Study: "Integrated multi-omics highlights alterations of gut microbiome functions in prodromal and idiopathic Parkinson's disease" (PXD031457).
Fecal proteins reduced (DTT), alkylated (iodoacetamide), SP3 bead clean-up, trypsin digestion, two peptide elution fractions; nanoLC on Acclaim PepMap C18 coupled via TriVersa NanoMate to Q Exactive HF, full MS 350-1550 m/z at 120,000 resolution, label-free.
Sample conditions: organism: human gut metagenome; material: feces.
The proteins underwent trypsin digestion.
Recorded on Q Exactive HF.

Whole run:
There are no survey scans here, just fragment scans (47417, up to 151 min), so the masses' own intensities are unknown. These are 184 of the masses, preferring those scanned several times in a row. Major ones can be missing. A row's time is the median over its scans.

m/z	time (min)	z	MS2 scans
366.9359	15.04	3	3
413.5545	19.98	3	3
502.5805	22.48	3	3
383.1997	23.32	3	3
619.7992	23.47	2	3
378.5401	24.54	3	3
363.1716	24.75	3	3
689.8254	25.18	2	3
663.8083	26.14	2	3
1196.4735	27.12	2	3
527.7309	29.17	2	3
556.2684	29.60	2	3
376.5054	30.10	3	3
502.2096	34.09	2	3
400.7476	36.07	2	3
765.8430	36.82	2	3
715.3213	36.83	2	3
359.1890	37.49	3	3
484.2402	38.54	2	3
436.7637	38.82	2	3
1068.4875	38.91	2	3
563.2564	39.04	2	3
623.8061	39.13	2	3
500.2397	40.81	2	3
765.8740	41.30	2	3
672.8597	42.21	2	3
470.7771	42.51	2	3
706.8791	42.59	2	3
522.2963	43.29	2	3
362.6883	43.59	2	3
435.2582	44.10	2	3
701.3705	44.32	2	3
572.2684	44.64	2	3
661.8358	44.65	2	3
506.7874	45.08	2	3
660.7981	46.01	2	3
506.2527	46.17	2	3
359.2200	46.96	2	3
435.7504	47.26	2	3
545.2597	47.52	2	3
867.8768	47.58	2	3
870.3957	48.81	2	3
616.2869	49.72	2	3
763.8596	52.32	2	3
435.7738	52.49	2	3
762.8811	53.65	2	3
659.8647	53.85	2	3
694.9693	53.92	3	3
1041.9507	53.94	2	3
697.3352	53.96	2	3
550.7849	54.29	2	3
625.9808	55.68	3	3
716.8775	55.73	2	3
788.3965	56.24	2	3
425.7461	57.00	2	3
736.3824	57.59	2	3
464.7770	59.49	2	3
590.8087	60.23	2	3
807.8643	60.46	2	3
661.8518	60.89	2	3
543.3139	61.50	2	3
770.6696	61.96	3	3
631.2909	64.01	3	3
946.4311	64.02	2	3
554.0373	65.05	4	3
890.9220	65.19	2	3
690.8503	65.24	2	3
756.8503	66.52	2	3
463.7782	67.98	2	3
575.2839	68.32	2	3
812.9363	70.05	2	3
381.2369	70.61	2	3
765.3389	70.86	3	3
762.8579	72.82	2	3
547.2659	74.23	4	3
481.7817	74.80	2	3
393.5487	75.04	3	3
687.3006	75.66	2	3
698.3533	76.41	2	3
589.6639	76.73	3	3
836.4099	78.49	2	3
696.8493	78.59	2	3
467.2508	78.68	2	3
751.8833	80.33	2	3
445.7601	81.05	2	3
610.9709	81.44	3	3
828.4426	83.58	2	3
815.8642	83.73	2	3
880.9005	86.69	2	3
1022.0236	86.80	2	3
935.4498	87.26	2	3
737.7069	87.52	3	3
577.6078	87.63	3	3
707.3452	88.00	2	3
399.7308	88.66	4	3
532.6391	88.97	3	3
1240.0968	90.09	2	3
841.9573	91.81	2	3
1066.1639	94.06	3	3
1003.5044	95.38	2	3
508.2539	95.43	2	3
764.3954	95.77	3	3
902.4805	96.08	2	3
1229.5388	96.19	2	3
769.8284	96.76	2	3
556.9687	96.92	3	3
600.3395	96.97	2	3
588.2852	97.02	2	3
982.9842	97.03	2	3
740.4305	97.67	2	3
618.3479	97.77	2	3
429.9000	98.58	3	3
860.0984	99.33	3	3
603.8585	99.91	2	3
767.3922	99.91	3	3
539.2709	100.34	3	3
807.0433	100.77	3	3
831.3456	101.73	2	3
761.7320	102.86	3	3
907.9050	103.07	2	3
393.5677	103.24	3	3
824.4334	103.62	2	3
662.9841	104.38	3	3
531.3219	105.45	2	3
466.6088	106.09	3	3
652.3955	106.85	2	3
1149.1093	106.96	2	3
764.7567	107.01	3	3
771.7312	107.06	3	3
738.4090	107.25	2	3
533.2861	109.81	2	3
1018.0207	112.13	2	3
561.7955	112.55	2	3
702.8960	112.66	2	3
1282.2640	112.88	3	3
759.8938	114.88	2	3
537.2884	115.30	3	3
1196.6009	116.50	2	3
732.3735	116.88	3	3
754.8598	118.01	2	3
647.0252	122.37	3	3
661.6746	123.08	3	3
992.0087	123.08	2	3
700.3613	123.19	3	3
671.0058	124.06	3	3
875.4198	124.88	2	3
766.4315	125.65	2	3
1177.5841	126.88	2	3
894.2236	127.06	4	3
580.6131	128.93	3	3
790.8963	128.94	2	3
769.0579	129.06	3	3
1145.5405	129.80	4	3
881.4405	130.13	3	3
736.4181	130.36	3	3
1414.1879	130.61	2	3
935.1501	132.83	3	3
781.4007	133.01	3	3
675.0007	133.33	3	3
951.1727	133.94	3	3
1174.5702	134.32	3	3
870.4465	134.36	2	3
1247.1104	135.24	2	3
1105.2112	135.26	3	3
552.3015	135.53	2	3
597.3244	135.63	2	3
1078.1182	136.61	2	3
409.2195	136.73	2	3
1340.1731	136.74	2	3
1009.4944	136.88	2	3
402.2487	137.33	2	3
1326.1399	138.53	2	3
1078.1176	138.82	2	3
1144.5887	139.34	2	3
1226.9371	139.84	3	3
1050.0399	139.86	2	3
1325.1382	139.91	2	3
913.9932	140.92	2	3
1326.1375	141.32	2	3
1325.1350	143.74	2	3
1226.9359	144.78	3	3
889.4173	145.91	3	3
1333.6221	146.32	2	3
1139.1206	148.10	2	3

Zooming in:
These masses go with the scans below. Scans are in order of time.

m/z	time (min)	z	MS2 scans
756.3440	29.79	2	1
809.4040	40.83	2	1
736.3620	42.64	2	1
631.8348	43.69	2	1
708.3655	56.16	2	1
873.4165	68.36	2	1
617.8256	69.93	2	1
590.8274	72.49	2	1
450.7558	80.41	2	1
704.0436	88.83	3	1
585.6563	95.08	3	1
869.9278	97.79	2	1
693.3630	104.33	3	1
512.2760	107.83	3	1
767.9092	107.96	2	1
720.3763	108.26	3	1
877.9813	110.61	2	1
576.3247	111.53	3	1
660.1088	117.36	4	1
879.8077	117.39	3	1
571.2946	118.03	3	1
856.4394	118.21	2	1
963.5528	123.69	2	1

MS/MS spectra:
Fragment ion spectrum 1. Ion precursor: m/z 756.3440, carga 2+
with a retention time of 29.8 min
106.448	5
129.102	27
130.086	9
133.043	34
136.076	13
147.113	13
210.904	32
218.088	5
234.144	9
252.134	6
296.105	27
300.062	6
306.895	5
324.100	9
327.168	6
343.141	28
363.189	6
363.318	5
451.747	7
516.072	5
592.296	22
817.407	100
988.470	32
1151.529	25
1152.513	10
Fragment ions: 147.113 y1, 234.144 y2, 363.189 y3, 592.296 y5, 817.407 y7, 988.470 y9, 1151.529 y10, 129.102 y1-H2O, 130.086 y1-NH3, 343.141 b3-H2O, 296.105 int. C[+57.0215]Y-CO, 324.100 int. C[+57.0215]Y, 327.168 int. PQT, 133.043 imm C(cam), 136.076 imm Y
Leading candidate: ISC[+57.0215]YGNPQTQESK [0.99]

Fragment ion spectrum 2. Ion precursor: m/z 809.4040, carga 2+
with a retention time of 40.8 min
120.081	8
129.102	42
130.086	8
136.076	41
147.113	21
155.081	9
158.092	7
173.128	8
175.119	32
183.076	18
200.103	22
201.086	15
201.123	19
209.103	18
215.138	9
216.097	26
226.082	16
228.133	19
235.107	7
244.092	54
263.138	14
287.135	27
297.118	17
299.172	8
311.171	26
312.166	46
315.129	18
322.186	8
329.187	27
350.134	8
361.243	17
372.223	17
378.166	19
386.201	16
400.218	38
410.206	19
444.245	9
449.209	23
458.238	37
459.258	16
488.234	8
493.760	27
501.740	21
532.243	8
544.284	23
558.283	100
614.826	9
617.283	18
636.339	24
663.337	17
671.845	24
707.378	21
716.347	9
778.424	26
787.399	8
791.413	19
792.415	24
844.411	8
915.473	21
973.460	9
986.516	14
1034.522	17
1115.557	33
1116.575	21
Fragment ions: 201.123 b2, 329.187 b3, 400.218 b4, 636.339 b6, 707.378 b7, 778.424 b8, 915.473 b9, 458.238 b9^2+, 986.516 b10, 493.760 b10^2+, 1115.557 b11, 558.283 b11^2+, 614.826 b12^2+, 671.845 b13^2+, 311.171 b3-H2O, 663.337 b13-NH3^2+, 173.128 a2, 372.223 a4, 287.135 int. SQA, 297.118 int. NEA-H2O, 299.172 int. QAV, 315.129 int. NEA, 386.201 int. SQAV
Leading candidate: ISQAVHAAHAEINEAG [0.99]

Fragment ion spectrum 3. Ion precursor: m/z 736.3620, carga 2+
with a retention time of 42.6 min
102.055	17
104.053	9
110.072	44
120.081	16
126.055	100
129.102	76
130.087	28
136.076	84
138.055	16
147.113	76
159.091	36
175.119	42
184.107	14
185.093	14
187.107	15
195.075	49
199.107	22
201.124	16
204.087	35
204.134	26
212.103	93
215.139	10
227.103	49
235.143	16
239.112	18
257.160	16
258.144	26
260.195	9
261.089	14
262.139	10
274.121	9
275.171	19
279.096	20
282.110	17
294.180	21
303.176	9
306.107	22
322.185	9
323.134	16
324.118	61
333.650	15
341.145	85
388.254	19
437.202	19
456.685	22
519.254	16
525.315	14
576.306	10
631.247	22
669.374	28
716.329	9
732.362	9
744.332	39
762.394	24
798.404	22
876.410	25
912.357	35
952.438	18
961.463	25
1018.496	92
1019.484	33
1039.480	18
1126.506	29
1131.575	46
Fragment ions: 147.113 y1, 275.171 y2, 388.254 y3, 525.315 y4, 669.374 y6, 798.404 y7, 961.463 y8, 1018.496 y9, 1131.575 y10, 212.103 b2, 341.145 b3, 129.102 y1-H2O, 130.087 y1-NH3, 257.160 y2-H2O, 258.144 y2-NH3, 195.075 b2-NH3, 323.134 b3-H2O, 324.118 b3-NH3, 437.202 b4-NH3, 184.107 a2, 199.107 int. PE-CO, 227.103 int. PE, 102.055 imm E, 110.072 imm H, 136.076 imm Y
Leading candidate: NPELGYEGSHIQK [0.99]

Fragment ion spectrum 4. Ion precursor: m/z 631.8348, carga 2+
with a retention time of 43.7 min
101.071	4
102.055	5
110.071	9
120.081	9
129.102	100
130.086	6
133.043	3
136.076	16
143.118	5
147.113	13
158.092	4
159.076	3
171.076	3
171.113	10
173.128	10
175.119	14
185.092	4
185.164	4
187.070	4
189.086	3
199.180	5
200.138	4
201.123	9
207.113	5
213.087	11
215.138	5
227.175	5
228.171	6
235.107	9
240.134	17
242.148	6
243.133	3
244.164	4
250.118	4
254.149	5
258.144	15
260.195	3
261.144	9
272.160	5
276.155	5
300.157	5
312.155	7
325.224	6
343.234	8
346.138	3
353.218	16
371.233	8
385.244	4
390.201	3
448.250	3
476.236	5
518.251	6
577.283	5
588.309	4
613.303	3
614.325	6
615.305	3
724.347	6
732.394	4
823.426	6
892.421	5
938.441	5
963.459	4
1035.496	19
Fragment ions: 147.113 y1, 276.155 y2, 476.236 y4, 577.283 y5, 724.347 y6, 823.426 y7, 938.441 y8, 1035.496 y9, 518.251 y9^2+, 228.171 b2, 325.224 b3, 129.102 y1-H2O, 130.086 y1-NH3, 258.144 y2-H2O, 312.155 int. PDV, 102.055 imm E, 120.081 imm F
Leading candidate: VKPDVFTAEEK [0.99]

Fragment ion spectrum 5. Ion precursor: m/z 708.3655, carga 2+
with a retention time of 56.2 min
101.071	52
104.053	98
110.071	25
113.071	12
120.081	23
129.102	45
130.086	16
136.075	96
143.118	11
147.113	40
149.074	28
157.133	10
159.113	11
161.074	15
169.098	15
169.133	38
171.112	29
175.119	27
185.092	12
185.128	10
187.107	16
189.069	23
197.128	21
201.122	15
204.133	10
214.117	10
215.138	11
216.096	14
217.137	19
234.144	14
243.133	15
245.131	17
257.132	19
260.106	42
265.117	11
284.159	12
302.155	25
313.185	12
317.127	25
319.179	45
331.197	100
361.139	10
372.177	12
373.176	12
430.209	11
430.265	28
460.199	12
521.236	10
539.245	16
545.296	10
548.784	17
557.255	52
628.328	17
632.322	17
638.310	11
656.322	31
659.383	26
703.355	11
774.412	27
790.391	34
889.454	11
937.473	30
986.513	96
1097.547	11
Fragment ions: 147.113 y1, 234.144 y2, 331.197 y3, 430.265 y4, 545.296 y5, 632.322 y6, 703.355 y7, 790.391 y8, 889.454 y9, 986.513 y10, 171.112 b2, 302.155 b3, 430.209 b4, 129.102 y1-H2O, 130.086 y1-NH3, 313.185 y3-H2O, 1097.547 y11-NH3, 548.784 y11-H2O^2+, 143.118 a2, 284.159 int. PVS, 317.127 int. GMQ, 557.255 int. PVSASD, 101.071 imm Q, 104.053 imm M
Leading candidate: IGMQPVSASDVPSK [0.99]

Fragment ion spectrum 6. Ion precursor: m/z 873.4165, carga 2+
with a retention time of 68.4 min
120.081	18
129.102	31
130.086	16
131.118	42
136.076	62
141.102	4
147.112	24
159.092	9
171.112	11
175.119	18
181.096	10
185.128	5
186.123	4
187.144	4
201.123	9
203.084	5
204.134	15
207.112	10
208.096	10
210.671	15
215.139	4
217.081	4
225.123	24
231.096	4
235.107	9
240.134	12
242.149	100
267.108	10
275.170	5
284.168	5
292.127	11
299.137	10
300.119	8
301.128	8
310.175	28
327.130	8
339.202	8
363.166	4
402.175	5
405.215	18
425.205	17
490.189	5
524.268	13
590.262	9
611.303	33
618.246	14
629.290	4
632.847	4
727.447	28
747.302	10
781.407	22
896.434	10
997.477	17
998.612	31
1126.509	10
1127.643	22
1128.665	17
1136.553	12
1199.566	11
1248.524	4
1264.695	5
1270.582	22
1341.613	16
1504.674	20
Fragment ions: 147.112 y1, 310.175 y2, 425.205 y3, 524.268 y4, 611.303 y5, 781.407 y7, 896.434 y8, 997.477 y9, 1270.582 y12, 1341.613 y13, 1504.674 y14, 242.149 b2, 405.215 b3, 129.102 y1-H2O, 130.086 y1-NH3, 225.123 b2-NH3, 171.112 int. GL, 201.123 int. LS, 207.112 int. YA-CO, 217.081 int. SE, 231.096 int. ET, 235.107 int. YA, 292.127 int. QY, 363.166 int. QYA, 136.076 imm Y
Leading candidate: IQYAGSETDGLSVDYK [0.99]

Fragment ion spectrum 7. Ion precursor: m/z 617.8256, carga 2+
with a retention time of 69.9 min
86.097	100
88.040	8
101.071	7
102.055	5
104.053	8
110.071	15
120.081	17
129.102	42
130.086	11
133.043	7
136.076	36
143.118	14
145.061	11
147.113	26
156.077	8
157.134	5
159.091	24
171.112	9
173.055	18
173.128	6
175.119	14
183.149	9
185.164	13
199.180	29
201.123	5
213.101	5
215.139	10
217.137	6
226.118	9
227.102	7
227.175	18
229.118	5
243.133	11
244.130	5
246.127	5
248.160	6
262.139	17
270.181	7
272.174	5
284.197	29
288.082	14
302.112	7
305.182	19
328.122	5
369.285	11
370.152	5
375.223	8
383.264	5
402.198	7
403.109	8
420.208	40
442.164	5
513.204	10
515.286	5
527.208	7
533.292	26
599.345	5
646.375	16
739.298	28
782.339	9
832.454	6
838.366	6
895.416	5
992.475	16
Fragment ions: 156.077 y1, 213.101 y2, 328.122 y3, 442.164 y4, 513.204 y5, 739.298 y7, 370.152 y7^2+, 838.366 y8, 227.175 b2, 284.197 b3, 199.180 a2, 270.181 int. GIV, 383.264 int. LGIV, 527.208 int. PEAND, 86.097 imm L/I, 88.040 imm D, 102.055 imm E, 110.071 imm H
Leading candidate: LLGIVPEANDGH [0.99]

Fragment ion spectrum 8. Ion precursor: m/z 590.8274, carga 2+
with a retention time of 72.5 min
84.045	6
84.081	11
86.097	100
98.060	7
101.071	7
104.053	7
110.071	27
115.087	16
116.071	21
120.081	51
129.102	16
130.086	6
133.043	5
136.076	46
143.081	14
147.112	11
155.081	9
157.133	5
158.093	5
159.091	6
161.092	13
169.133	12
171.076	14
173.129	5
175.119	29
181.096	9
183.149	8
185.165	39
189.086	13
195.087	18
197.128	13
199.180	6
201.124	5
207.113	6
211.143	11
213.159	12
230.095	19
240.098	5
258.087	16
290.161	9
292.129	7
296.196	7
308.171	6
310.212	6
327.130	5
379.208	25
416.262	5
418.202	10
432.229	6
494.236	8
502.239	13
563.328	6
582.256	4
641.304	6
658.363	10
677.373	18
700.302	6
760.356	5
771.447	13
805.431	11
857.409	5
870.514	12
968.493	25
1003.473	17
Fragment ions: 175.119 y1, 416.262 y3, 563.328 y4, 677.373 y5, 805.431 y6, 968.493 y7, 213.159 b2, 158.093 y1-NH3, 185.165 a2, 84.045 imm Q-NH3, 86.097 imm L/I, 101.071 imm Q, 120.081 imm F, 136.076 imm Y
Leading candidate: LVYQNFIQR [0.95]
Likely also present: LPVVLANGQIR (2+, m/z 590.36): 211.143 b2, 310.212 b3, 658.363 y6, 771.447 y7, 870.514 y8

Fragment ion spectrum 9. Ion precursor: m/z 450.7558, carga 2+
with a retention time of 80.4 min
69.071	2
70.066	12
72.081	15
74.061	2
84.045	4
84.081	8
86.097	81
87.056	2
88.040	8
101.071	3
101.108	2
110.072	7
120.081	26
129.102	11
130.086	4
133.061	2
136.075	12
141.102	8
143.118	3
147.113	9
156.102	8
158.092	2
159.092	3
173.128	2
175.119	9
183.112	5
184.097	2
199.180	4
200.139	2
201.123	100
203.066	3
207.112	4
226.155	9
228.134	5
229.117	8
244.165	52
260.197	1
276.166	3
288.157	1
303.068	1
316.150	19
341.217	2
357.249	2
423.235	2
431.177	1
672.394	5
Fragment ions: 147.113 y1, 244.165 y2, 357.249 y3, 672.394 y6, 229.117 b2, 316.150 b3, 431.177 b4, 129.102 y1-H2O, 130.086 y1-NH3, 226.155 y2-H2O, 88.040 a1, 201.123 a2, 288.157 a3, 203.066 int. SD, 70.066 imm P, 84.081 imm K-NH3, 86.097 imm L/I, 101.108 imm K
Leading candidate: DISDLIPK [0.80] or anything else [0.20]

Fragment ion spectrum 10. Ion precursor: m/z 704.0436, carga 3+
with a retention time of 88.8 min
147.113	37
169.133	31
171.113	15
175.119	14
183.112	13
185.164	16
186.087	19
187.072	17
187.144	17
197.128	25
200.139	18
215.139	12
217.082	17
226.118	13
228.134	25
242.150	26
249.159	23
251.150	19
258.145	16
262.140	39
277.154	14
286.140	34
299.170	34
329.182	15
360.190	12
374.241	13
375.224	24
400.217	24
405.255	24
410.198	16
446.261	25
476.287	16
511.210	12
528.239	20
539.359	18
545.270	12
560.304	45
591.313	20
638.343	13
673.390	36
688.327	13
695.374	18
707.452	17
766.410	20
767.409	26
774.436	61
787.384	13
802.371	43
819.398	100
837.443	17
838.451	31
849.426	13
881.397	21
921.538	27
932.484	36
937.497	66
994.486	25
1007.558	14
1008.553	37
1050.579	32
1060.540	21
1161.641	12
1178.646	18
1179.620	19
Fragment ions: 147.113 y1, 262.140 y2, 375.224 y3, 446.261 y4, 560.304 y5, 673.390 y6, 774.436 y7, 937.497 y8, 1050.579 y9, 1178.646 y10, 405.255 b3, 476.287 b4, 591.313 b5, 819.398 b7, 410.198 b7^2+, 932.484 b8, 1060.540 b9, 688.327 b6-NH3, 802.371 b7-NH3, 767.409 b13-NH3^2+, 186.087 int. NA, 187.072 int. AD, 187.144 int. TI-CO, 197.128 int. TI-H2O, 200.139 int. NI-CO, 215.139 int. TI, 228.134 int. NI, 242.150 int. IQ, 249.159 int. YI-CO, 277.154 int. YI, 299.170 int. INA, 329.182 int. TIN, 400.217 int. TINA
Leading candidate: KYIADNNIQLYTINAIDK [0.99]

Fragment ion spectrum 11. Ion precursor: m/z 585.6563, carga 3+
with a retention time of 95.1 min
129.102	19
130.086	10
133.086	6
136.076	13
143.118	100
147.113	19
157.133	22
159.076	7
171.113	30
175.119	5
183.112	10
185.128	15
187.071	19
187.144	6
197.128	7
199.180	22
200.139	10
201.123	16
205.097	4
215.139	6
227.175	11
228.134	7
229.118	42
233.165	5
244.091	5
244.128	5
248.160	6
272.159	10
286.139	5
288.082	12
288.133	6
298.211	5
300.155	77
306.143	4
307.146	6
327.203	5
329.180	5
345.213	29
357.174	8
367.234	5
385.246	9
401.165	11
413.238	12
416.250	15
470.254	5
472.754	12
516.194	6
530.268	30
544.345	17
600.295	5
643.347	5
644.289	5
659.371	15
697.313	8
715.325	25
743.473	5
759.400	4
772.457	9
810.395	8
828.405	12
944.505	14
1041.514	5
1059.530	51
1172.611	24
Fragment ions: 147.113 y1, 248.160 y2, 345.213 y3, 416.250 y4, 544.345 y5, 659.371 y6, 772.457 y7, 944.505 y9, 472.754 y9^2+, 1059.530 y10, 530.268 y10^2+, 1172.611 y11, 643.347 y12^2+, 171.113 b2, 129.102 y1-H2O, 130.086 y1-NH3, 327.203 y3-H2O, 1041.514 y10-H2O, 143.118 a2, 157.133 int. AI-CO, 159.076 int. DA-CO, 185.128 int. AI, 187.071 int. DA, 199.180 int. II-CO, 200.139 int. KA, 201.123 int. ID-CO, 227.175 int. II, 229.118 int. ID, 244.128 int. DK, 286.139 int. LDG, 288.082 int. DGS[+27.9949], 298.211 int. AIL, 300.155 int. IDA, 401.165 int. LDGS[+27.9949], 413.238 int. IIDA
Leading candidate: GIIDAILDGS[+27.9949]IDKAPTK [0.85] or anything else [0.15]

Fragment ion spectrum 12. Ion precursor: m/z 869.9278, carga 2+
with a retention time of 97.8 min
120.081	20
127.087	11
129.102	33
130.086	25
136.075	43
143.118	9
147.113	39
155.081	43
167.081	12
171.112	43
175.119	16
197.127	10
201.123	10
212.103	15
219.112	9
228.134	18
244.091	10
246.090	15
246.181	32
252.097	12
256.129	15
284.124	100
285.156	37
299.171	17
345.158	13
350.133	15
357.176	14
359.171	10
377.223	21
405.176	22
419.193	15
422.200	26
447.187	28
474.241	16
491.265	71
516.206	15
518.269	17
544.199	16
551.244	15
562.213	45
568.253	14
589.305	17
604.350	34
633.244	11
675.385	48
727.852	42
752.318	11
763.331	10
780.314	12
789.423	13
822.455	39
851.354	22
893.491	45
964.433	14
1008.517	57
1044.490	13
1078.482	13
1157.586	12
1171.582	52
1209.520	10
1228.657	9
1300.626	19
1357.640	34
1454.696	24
Fragment ions: 147.113 y1, 246.181 y2, 377.223 y3, 491.265 y4, 604.350 y5, 675.385 y6, 822.455 y7, 893.491 y8, 1008.517 y9, 1171.582 y10, 1300.626 y11, 1357.640 y12, 1454.696 y13, 727.852 y13^2+, 171.112 b2, 285.156 b3, 129.102 y1-H2O, 130.086 y1-NH3, 474.241 y4-NH3, 422.200 b5-NH3, 551.244 b6-NH3, 143.118 a2, 127.087 int. PG-CO, 155.081 int. PG, 212.103 int. NP, 219.112 int. AF, 228.134 int. IN, 246.090 int. NM, 284.124 int. PGE, 299.171 int. AIN, 345.158 int. NMV, 350.133 int. GEY, 405.176 int. DAFA, 447.187 int. PGEY, 562.213 int. PGEYD, 120.081 imm F, 136.075 imm Y
Leading candidate: LGNPGEYDAFAINMVK [0.99]

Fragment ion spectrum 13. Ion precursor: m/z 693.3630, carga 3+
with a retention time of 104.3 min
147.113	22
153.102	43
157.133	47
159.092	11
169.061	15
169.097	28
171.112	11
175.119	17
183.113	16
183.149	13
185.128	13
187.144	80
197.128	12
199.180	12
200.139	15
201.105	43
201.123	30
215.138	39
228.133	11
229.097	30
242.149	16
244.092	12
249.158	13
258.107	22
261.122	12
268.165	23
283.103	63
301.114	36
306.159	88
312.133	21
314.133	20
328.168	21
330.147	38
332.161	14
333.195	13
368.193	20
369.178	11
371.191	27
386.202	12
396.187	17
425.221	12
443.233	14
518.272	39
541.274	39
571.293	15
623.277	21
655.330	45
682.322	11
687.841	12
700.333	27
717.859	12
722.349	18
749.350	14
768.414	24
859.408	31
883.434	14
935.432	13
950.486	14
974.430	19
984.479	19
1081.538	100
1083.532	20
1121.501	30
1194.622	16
Fragment ions: 147.113 y1, 333.195 y2, 518.272 y4, 655.330 y5, 328.168 y5^2+, 768.414 y6, 883.434 y7, 984.479 y8, 1081.538 y9, 541.274 y9^2+, 1194.622 y10, 185.128 b2, 717.859 y12-NH3^2+, 157.133 a2, 314.133 int. PTD, 330.147 int. PMT, 371.191 int. LQE, 443.233 int. LPMT, 571.293 int. PMTLQ, 700.333 int. PMTLQE, 159.092 imm W
Leading candidate: ALPMTLQELPTDIHGQWK [0.99]

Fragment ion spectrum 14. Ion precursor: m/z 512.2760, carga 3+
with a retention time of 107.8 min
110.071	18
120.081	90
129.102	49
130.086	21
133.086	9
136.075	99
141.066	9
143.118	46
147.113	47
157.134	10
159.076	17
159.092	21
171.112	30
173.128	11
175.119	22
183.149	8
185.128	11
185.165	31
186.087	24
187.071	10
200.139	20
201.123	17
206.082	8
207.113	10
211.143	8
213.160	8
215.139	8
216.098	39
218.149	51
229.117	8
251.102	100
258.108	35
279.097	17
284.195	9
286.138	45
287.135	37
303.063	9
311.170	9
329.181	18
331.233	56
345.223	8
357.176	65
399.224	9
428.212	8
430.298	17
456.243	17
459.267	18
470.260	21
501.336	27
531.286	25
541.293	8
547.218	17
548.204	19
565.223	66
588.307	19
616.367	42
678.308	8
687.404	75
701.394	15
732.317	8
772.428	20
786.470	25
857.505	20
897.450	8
Fragment ions: 147.113 y1, 218.149 y2, 331.233 y3, 430.298 y4, 501.336 y5, 616.367 y6, 687.404 y7, 786.470 y8, 857.505 y9, 279.097 b2, 565.223 b5, 678.308 b6, 129.102 y1-H2O, 130.086 y1-NH3, 200.139 y2-H2O, 201.123 y2-NH3, 701.394 y14-H2O^2+, 547.218 b5-H2O, 732.317 b7-NH3, 251.102 a2, 143.118 int. AV-CO, 157.134 int. AL-CO, 159.076 int. AD-CO, 171.112 int. AV, 185.128 int. AL, 185.165 int. VI-CO, 186.087 int. NA, 187.071 int. AD, 213.160 int. VI, 216.098 int. TN, 258.108 int. ADA, 284.195 int. LAV, 286.138 int. VAD, 287.135 int. TNA, 357.176 int. AVAD, 399.224 int. DAVI, 136.075 imm Y
Leading candidate: DYTNALAVADAVIAK [0.99]

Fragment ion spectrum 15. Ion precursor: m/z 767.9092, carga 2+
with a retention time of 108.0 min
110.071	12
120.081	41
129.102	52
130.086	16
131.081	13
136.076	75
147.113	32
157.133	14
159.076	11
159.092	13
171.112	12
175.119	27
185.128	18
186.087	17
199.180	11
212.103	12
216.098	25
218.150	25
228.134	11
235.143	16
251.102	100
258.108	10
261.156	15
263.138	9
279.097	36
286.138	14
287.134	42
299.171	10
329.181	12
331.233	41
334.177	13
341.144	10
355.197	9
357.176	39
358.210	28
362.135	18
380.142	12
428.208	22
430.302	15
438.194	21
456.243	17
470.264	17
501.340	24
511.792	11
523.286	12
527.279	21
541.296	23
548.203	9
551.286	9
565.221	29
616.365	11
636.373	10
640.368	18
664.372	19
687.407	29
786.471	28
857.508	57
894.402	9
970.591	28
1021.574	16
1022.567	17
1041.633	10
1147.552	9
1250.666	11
The same neutral mass as scan 14, at another charge and at about the same time. Shared peaks include that scan's y2, y3, y4, y5, y6, y7, y8 and y9.
Fragment ions: 147.113 y1, 218.150 y2, 331.233 y3, 430.302 y4, 501.340 y5, 616.365 y6, 687.407 y7, 786.471 y8, 857.508 y9, 970.591 y10, 1041.633 y11, 279.097 b2, 380.142 b3, 565.221 b5, 129.102 y1-H2O, 130.086 y1-NH3, 362.135 b3-H2O, 548.203 b5-NH3, 251.102 a2, 157.133 int. AL-CO, 171.112 int. AV, 185.128 int. AL, 186.087 int. NA, 216.098 int. TN, 258.108 int. ADA, 286.138 int. VAD, 287.134 int. TNA, 299.171 int. NAL, 357.176 int. AVAD, 136.076 imm Y
Leading candidate: DYTNALAVADAVIAK [0.99]

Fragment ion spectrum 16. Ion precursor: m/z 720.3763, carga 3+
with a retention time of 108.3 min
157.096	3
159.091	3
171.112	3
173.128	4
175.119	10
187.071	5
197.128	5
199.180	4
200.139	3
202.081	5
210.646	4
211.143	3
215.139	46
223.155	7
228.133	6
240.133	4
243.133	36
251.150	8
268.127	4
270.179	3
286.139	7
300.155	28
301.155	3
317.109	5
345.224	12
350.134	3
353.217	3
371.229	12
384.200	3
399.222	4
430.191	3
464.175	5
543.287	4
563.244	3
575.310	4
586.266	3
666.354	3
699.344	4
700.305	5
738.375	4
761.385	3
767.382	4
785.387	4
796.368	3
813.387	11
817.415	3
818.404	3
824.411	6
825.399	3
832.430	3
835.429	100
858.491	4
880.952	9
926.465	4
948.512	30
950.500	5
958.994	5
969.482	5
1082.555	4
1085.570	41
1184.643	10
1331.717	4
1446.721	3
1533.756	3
Fragment ions: 175.119 y1, 345.224 y3, 575.310 y5, 738.375 y6, 835.429 y7, 948.512 y8, 1085.570 y9, 543.287 y9^2+, 1184.643 y10, 1331.717 y11, 666.354 y11^2+, 1446.721 y12, 1533.756 y13, 767.382 y13^2+, 824.411 y14^2+, 880.952 y15^2+, 958.994 y17^2+, 243.133 b2, 300.155 b3, 399.222 b4, 817.415 y7-H2O, 818.404 y7-NH3, 215.139 a2, 371.229 a4, 157.096 int. GV, 171.112 int. GI, 187.071 int. EG, 200.139 int. LN-CO, 202.081 int. NS, 211.143 int. LP, 223.155 int. HL-CO, 228.133 int. LN, 251.150 int. HL, 268.127 int. EGV-H2O, 270.179 int. GVL, 286.139 int. EGV, 317.109 int. NSD, 350.134 int. SDF, 384.200 int. FVH, 430.191 int. LNSD, 464.175 int. NSDF
Leading candidate: LEGVLNSDFVHLPYTEGIR [0.99]

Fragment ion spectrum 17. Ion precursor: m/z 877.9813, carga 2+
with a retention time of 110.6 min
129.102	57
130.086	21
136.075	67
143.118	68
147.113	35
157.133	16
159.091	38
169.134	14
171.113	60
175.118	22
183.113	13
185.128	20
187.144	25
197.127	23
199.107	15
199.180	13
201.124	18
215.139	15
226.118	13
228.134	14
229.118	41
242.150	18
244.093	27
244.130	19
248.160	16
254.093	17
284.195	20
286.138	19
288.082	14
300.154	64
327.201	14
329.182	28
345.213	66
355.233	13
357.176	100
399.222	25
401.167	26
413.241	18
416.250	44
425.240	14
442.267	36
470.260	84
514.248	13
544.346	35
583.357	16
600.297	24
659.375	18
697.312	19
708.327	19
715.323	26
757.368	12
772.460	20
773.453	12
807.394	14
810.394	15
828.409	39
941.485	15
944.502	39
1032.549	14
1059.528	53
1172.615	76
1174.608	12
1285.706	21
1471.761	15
The same neutral mass as scan 11, in a different charge state, but 16 min later. The peaks in common include that scan's y3, y4, y5, y6, y7, y9, y10 and y11.
Fragment ions: 147.113 y1, 248.160 y2, 345.213 y3, 416.250 y4, 544.346 y5, 659.375 y6, 772.460 y7, 944.502 y9, 1059.528 y10, 1172.615 y11, 1285.706 y12, 1471.761 y14, 171.113 b2, 284.195 b3, 399.222 b4, 470.260 b5, 129.102 y1-H2O, 130.086 y1-NH3, 327.201 y3-H2O, 143.118 a2, 442.267 a5, 157.133 int. AI-CO, 185.128 int. AI, 199.107 int. PT, 201.124 int. ID-CO, 229.118 int. ID, 244.130 int. DK, 286.138 int. LDG, 288.082 int. DGS[+27.9949], 300.154 int. IDA, 401.167 int. LDGS[+27.9949], 413.241 int. IIDA
Leading candidate: GIIDAILDGS[+27.9949]IDKAPTK [0.85] or anything else [0.15]

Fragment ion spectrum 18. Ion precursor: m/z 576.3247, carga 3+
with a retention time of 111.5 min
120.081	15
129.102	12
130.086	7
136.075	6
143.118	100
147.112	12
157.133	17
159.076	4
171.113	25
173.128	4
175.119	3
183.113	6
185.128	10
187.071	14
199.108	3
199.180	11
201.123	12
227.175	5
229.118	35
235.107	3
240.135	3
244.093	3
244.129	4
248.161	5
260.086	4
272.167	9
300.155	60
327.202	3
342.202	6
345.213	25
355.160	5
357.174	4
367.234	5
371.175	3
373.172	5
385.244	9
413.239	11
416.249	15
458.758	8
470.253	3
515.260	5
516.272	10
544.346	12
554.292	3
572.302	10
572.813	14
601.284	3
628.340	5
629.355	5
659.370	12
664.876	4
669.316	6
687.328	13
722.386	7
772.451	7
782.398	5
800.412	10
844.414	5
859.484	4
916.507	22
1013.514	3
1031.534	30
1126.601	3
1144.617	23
Against scan 11, the neutral mass is about 27.99 Da lighter. The peaks in common include that scan's b2, y1, y2, y3, y4, y5, y6 and y7. Moved by the same mass, divided by the ion's charge: that scan's y9 to 916.507, y9^2+ to 458.758, y10 to 1031.534, y10^2+ to 516.272, y11 to 1144.617.
Fragment ions: 147.112 y1, 248.161 y2, 345.213 y3, 416.249 y4, 544.346 y5, 659.370 y6, 772.451 y7, 859.484 y8, 916.507 y9, 458.758 y9^2+, 1031.534 y10, 516.272 y10^2+, 1144.617 y11, 572.813 y11^2+, 629.355 y12^2+, 664.876 y13^2+, 722.386 y14^2+, 171.113 b2, 129.102 y1-H2O, 130.086 y1-NH3, 327.202 y3-H2O, 1126.601 y11-H2O, 143.118 a2, 157.133 int. AI-CO, 159.076 int. DA-CO, 173.128 int. SI-CO, 183.113 int. SI-H2O, 185.128 int. AI, 187.071 int. DA, 199.108 int. PT, 199.180 int. II-CO, 201.123 int. SI, 227.175 int. II, 229.118 int. ID, 244.129 int. DK, 260.086 int. DGS, 300.155 int. IDA, 342.202 int. IID, 373.172 int. LDGS, 413.239 int. IIDA
Leading candidate: GIIDAILDGSIDKAPTK [0.99]

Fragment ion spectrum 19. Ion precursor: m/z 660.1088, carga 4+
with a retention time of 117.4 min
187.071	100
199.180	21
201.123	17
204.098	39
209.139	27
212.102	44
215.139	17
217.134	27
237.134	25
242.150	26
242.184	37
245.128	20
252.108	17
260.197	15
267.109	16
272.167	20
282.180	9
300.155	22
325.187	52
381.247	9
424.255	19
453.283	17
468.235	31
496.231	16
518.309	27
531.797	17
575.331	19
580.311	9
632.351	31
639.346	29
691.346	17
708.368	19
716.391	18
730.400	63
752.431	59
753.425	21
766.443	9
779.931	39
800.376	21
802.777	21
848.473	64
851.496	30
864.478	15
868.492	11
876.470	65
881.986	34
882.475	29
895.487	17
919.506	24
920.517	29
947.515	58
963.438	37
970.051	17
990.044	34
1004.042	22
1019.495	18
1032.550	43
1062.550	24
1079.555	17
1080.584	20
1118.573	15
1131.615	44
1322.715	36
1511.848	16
Fragment ions: 204.098 y2, 1079.555 y11, 187.071 b2, 300.155 b3, 639.346 b6, 752.431 b7, 851.496 b8, 1322.715 b12, 730.400 b13^2+, 779.931 b14^2+, 920.517 b17^2+, 970.051 b18^2+, 531.797 b10-H2O^2+, 212.102 int. GGP, 252.108 int. HGG, 282.180 int. PAI, 325.187 int. PNL, 381.247 int. VPAI, 424.255 int. PNLV, 453.283 int. LKPN, 518.309 int. PAIVH, 575.331 int. PAIVHG
Leading candidate: DALKPNLVQTLEHVPAIVHGGPFAN [0.99]

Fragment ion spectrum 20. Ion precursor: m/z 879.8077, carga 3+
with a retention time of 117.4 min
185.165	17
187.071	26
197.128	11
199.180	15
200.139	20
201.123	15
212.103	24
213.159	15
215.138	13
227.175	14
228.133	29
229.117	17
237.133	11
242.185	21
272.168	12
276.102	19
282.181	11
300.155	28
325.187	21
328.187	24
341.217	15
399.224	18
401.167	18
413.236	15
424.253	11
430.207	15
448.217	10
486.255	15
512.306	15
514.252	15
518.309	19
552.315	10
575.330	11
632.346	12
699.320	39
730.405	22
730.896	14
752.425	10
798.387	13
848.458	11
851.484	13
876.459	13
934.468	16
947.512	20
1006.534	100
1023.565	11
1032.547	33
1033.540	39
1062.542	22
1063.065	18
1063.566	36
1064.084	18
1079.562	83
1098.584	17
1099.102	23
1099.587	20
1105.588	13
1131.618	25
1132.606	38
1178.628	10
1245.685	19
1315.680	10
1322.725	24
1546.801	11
The same neutral mass as scan 19, at another charge and at about the same time. The peaks in common include scan 19's b2, b3, b7, b12 and y11.
Fragment ions: 448.217 y4, 699.320 y7, 798.387 y8, 1079.562 y11, 1178.628 y12, 1315.680 y13, 1105.588 y21^2+, 187.071 b2, 300.155 b3, 752.425 b7, 1322.725 b12, 430.207 y4-H2O, 1062.542 y11-NH3, 1063.566 b10-NH3, 212.103 int. GGP, 282.181 int. PAI, 325.187 int. PNL, 341.217 int. LVQ, 424.253 int. PNLV, 518.309 int. PAIVH, 552.315 int. PNLVQ, 575.330 int. PAIVHG
Leading candidate: DALKPNLVQTLEHVPAIVHGGPFAN [0.90]

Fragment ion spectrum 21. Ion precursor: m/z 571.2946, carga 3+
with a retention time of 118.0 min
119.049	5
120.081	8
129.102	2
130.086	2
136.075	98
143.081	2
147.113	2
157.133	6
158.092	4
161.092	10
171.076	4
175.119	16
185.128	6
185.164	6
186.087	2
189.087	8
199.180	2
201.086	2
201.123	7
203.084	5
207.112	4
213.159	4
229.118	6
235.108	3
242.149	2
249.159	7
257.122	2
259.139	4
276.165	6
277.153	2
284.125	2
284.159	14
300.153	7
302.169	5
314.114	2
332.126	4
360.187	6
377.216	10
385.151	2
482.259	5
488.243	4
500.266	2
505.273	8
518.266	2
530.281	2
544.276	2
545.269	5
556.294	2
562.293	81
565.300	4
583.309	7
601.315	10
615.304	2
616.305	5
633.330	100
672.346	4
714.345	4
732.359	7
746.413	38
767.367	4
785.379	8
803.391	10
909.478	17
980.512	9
Fragment ions: 175.119 y1, 276.165 y2, 377.216 y3, 505.273 y4, 562.293 y5, 633.330 y6, 746.413 y7, 909.478 y8, 980.512 y9, 189.087 b2, 302.169 b3, 530.281 b5, 601.315 b6, 732.359 b7, 803.391 b8, 158.092 y1-NH3, 259.139 y2-NH3, 360.187 y3-NH3, 488.243 y4-NH3, 545.269 y5-NH3, 616.305 y6-NH3, 171.076 b2-H2O, 284.159 b3-H2O, 583.309 b6-H2O, 714.345 b7-H2O, 785.379 b8-H2O, 161.092 a2, 157.133 int. LA-CO, 185.128 int. LA, 185.164 int. LV-CO, 186.087 int. GQ, 201.086 int. EA, 201.123 int. SL, 203.084 int. AM, 207.112 int. AY-CO, 213.159 int. LV, 229.118 int. VE, 235.108 int. AY, 242.149 int. LAG, 249.159 int. YL-CO, 257.122 int. AGQ, 277.153 int. YL, 300.153 int. VEA, 314.114 int. EAM-H2O, 332.126 int. EAM, 136.075 imm Y
Leading candidate: TSLVEAMAYLAGQTTR [0.99]

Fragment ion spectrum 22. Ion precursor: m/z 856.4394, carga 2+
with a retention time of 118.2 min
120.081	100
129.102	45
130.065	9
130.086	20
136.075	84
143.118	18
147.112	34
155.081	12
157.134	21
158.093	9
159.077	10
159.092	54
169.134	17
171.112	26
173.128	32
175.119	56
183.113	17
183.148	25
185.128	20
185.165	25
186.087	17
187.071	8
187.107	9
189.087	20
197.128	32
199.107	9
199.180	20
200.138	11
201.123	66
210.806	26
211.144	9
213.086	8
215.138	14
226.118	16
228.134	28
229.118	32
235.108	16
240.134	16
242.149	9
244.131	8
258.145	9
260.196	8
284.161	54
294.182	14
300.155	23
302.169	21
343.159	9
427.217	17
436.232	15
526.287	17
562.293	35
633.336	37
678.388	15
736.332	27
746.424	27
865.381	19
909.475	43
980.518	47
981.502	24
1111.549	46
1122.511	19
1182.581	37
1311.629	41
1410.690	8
Same neutral mass as scan 21, at another charge and at about the same time. The peaks in common include scan 21's b2, b3, y1, y5, y6, y7, y8 and y9.
Fragment ions: 175.119 y1, 562.293 y5, 633.336 y6, 746.424 y7, 909.475 y8, 980.518 y9, 1111.549 y10, 1182.581 y11, 1311.629 y12, 1410.690 y13, 189.087 b2, 302.169 b3, 158.093 y1-NH3, 284.161 b3-H2O, 242.149 int. LAG, 300.155 int. VEA, 136.075 imm Y
Leading candidate: TSLVEAMAYLAGQTTR [0.99]

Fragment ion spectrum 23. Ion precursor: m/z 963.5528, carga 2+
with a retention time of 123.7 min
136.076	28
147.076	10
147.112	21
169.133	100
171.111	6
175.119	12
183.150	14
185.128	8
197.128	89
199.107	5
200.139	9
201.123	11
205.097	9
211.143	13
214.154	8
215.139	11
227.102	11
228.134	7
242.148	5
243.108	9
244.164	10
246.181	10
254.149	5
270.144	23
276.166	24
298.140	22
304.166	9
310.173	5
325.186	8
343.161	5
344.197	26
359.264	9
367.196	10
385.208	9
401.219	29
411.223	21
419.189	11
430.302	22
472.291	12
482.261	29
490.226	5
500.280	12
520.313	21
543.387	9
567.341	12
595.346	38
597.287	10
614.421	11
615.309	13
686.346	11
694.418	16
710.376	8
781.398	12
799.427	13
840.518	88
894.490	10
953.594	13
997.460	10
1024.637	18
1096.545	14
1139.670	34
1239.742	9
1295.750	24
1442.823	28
Fragment ions: 147.112 y1, 246.181 y2, 359.264 y3, 430.302 y4, 543.387 y5, 614.421 y6, 840.518 y8, 953.594 y9, 1024.637 y10, 1139.670 y11, 1295.750 y13, 1442.823 y14, 385.208 b4, 270.144 b3-H2O, 367.196 b4-H2O, 147.076 a2, 298.140 int. PEA, 304.166 int. VFG, 343.161 int. GVDA, 344.197 int. PVF, 401.219 int. PVFG, 411.223 int. ALPE, 419.189 int. FGVD, 482.261 int. PEALA, 595.346 int. PEALAL, 615.309 int. PVFGVD
Leading candidate: SSIPVFGVDALPEALALVK [0.99]

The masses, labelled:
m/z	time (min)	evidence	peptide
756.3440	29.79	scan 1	ISC[+57.0215]YGNPQTQESK
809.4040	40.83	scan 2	ISQAVHAAHAEINEAG
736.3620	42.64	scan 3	NPELGYEGSHIQK
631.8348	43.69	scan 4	VKPDVFTAEEK
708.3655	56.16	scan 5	IGMQPVSASDVPSK
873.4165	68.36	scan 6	IQYAGSETDGLSVDYK
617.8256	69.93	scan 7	LLGIVPEANDGH
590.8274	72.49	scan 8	LVYQNFIQR
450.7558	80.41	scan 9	DISDLIPK (uncertain)
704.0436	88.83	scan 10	KYIADNNIQLYTINAIDK
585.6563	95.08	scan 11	GIIDAILDGS[+27.9949]IDKAPTK
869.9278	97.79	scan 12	LGNPGEYDAFAINMVK
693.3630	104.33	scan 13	ALPMTLQELPTDIHGQWK
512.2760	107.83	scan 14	DYTNALAVADAVIAK
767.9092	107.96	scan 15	DYTNALAVADAVIAK
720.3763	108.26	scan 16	LEGVLNSDFVHLPYTEGIR
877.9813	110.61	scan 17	GIIDAILDGS[+27.9949]IDKAPTK
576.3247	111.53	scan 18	GIIDAILDGSIDKAPTK
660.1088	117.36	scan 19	DALKPNLVQTLEHVPAIVHGGPFAN
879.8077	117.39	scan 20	DALKPNLVQTLEHVPAIVHGGPFAN
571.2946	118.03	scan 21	TSLVEAMAYLAGQTTR
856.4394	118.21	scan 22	TSLVEAMAYLAGQTTR
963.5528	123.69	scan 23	SSIPVFGVDALPEALALVK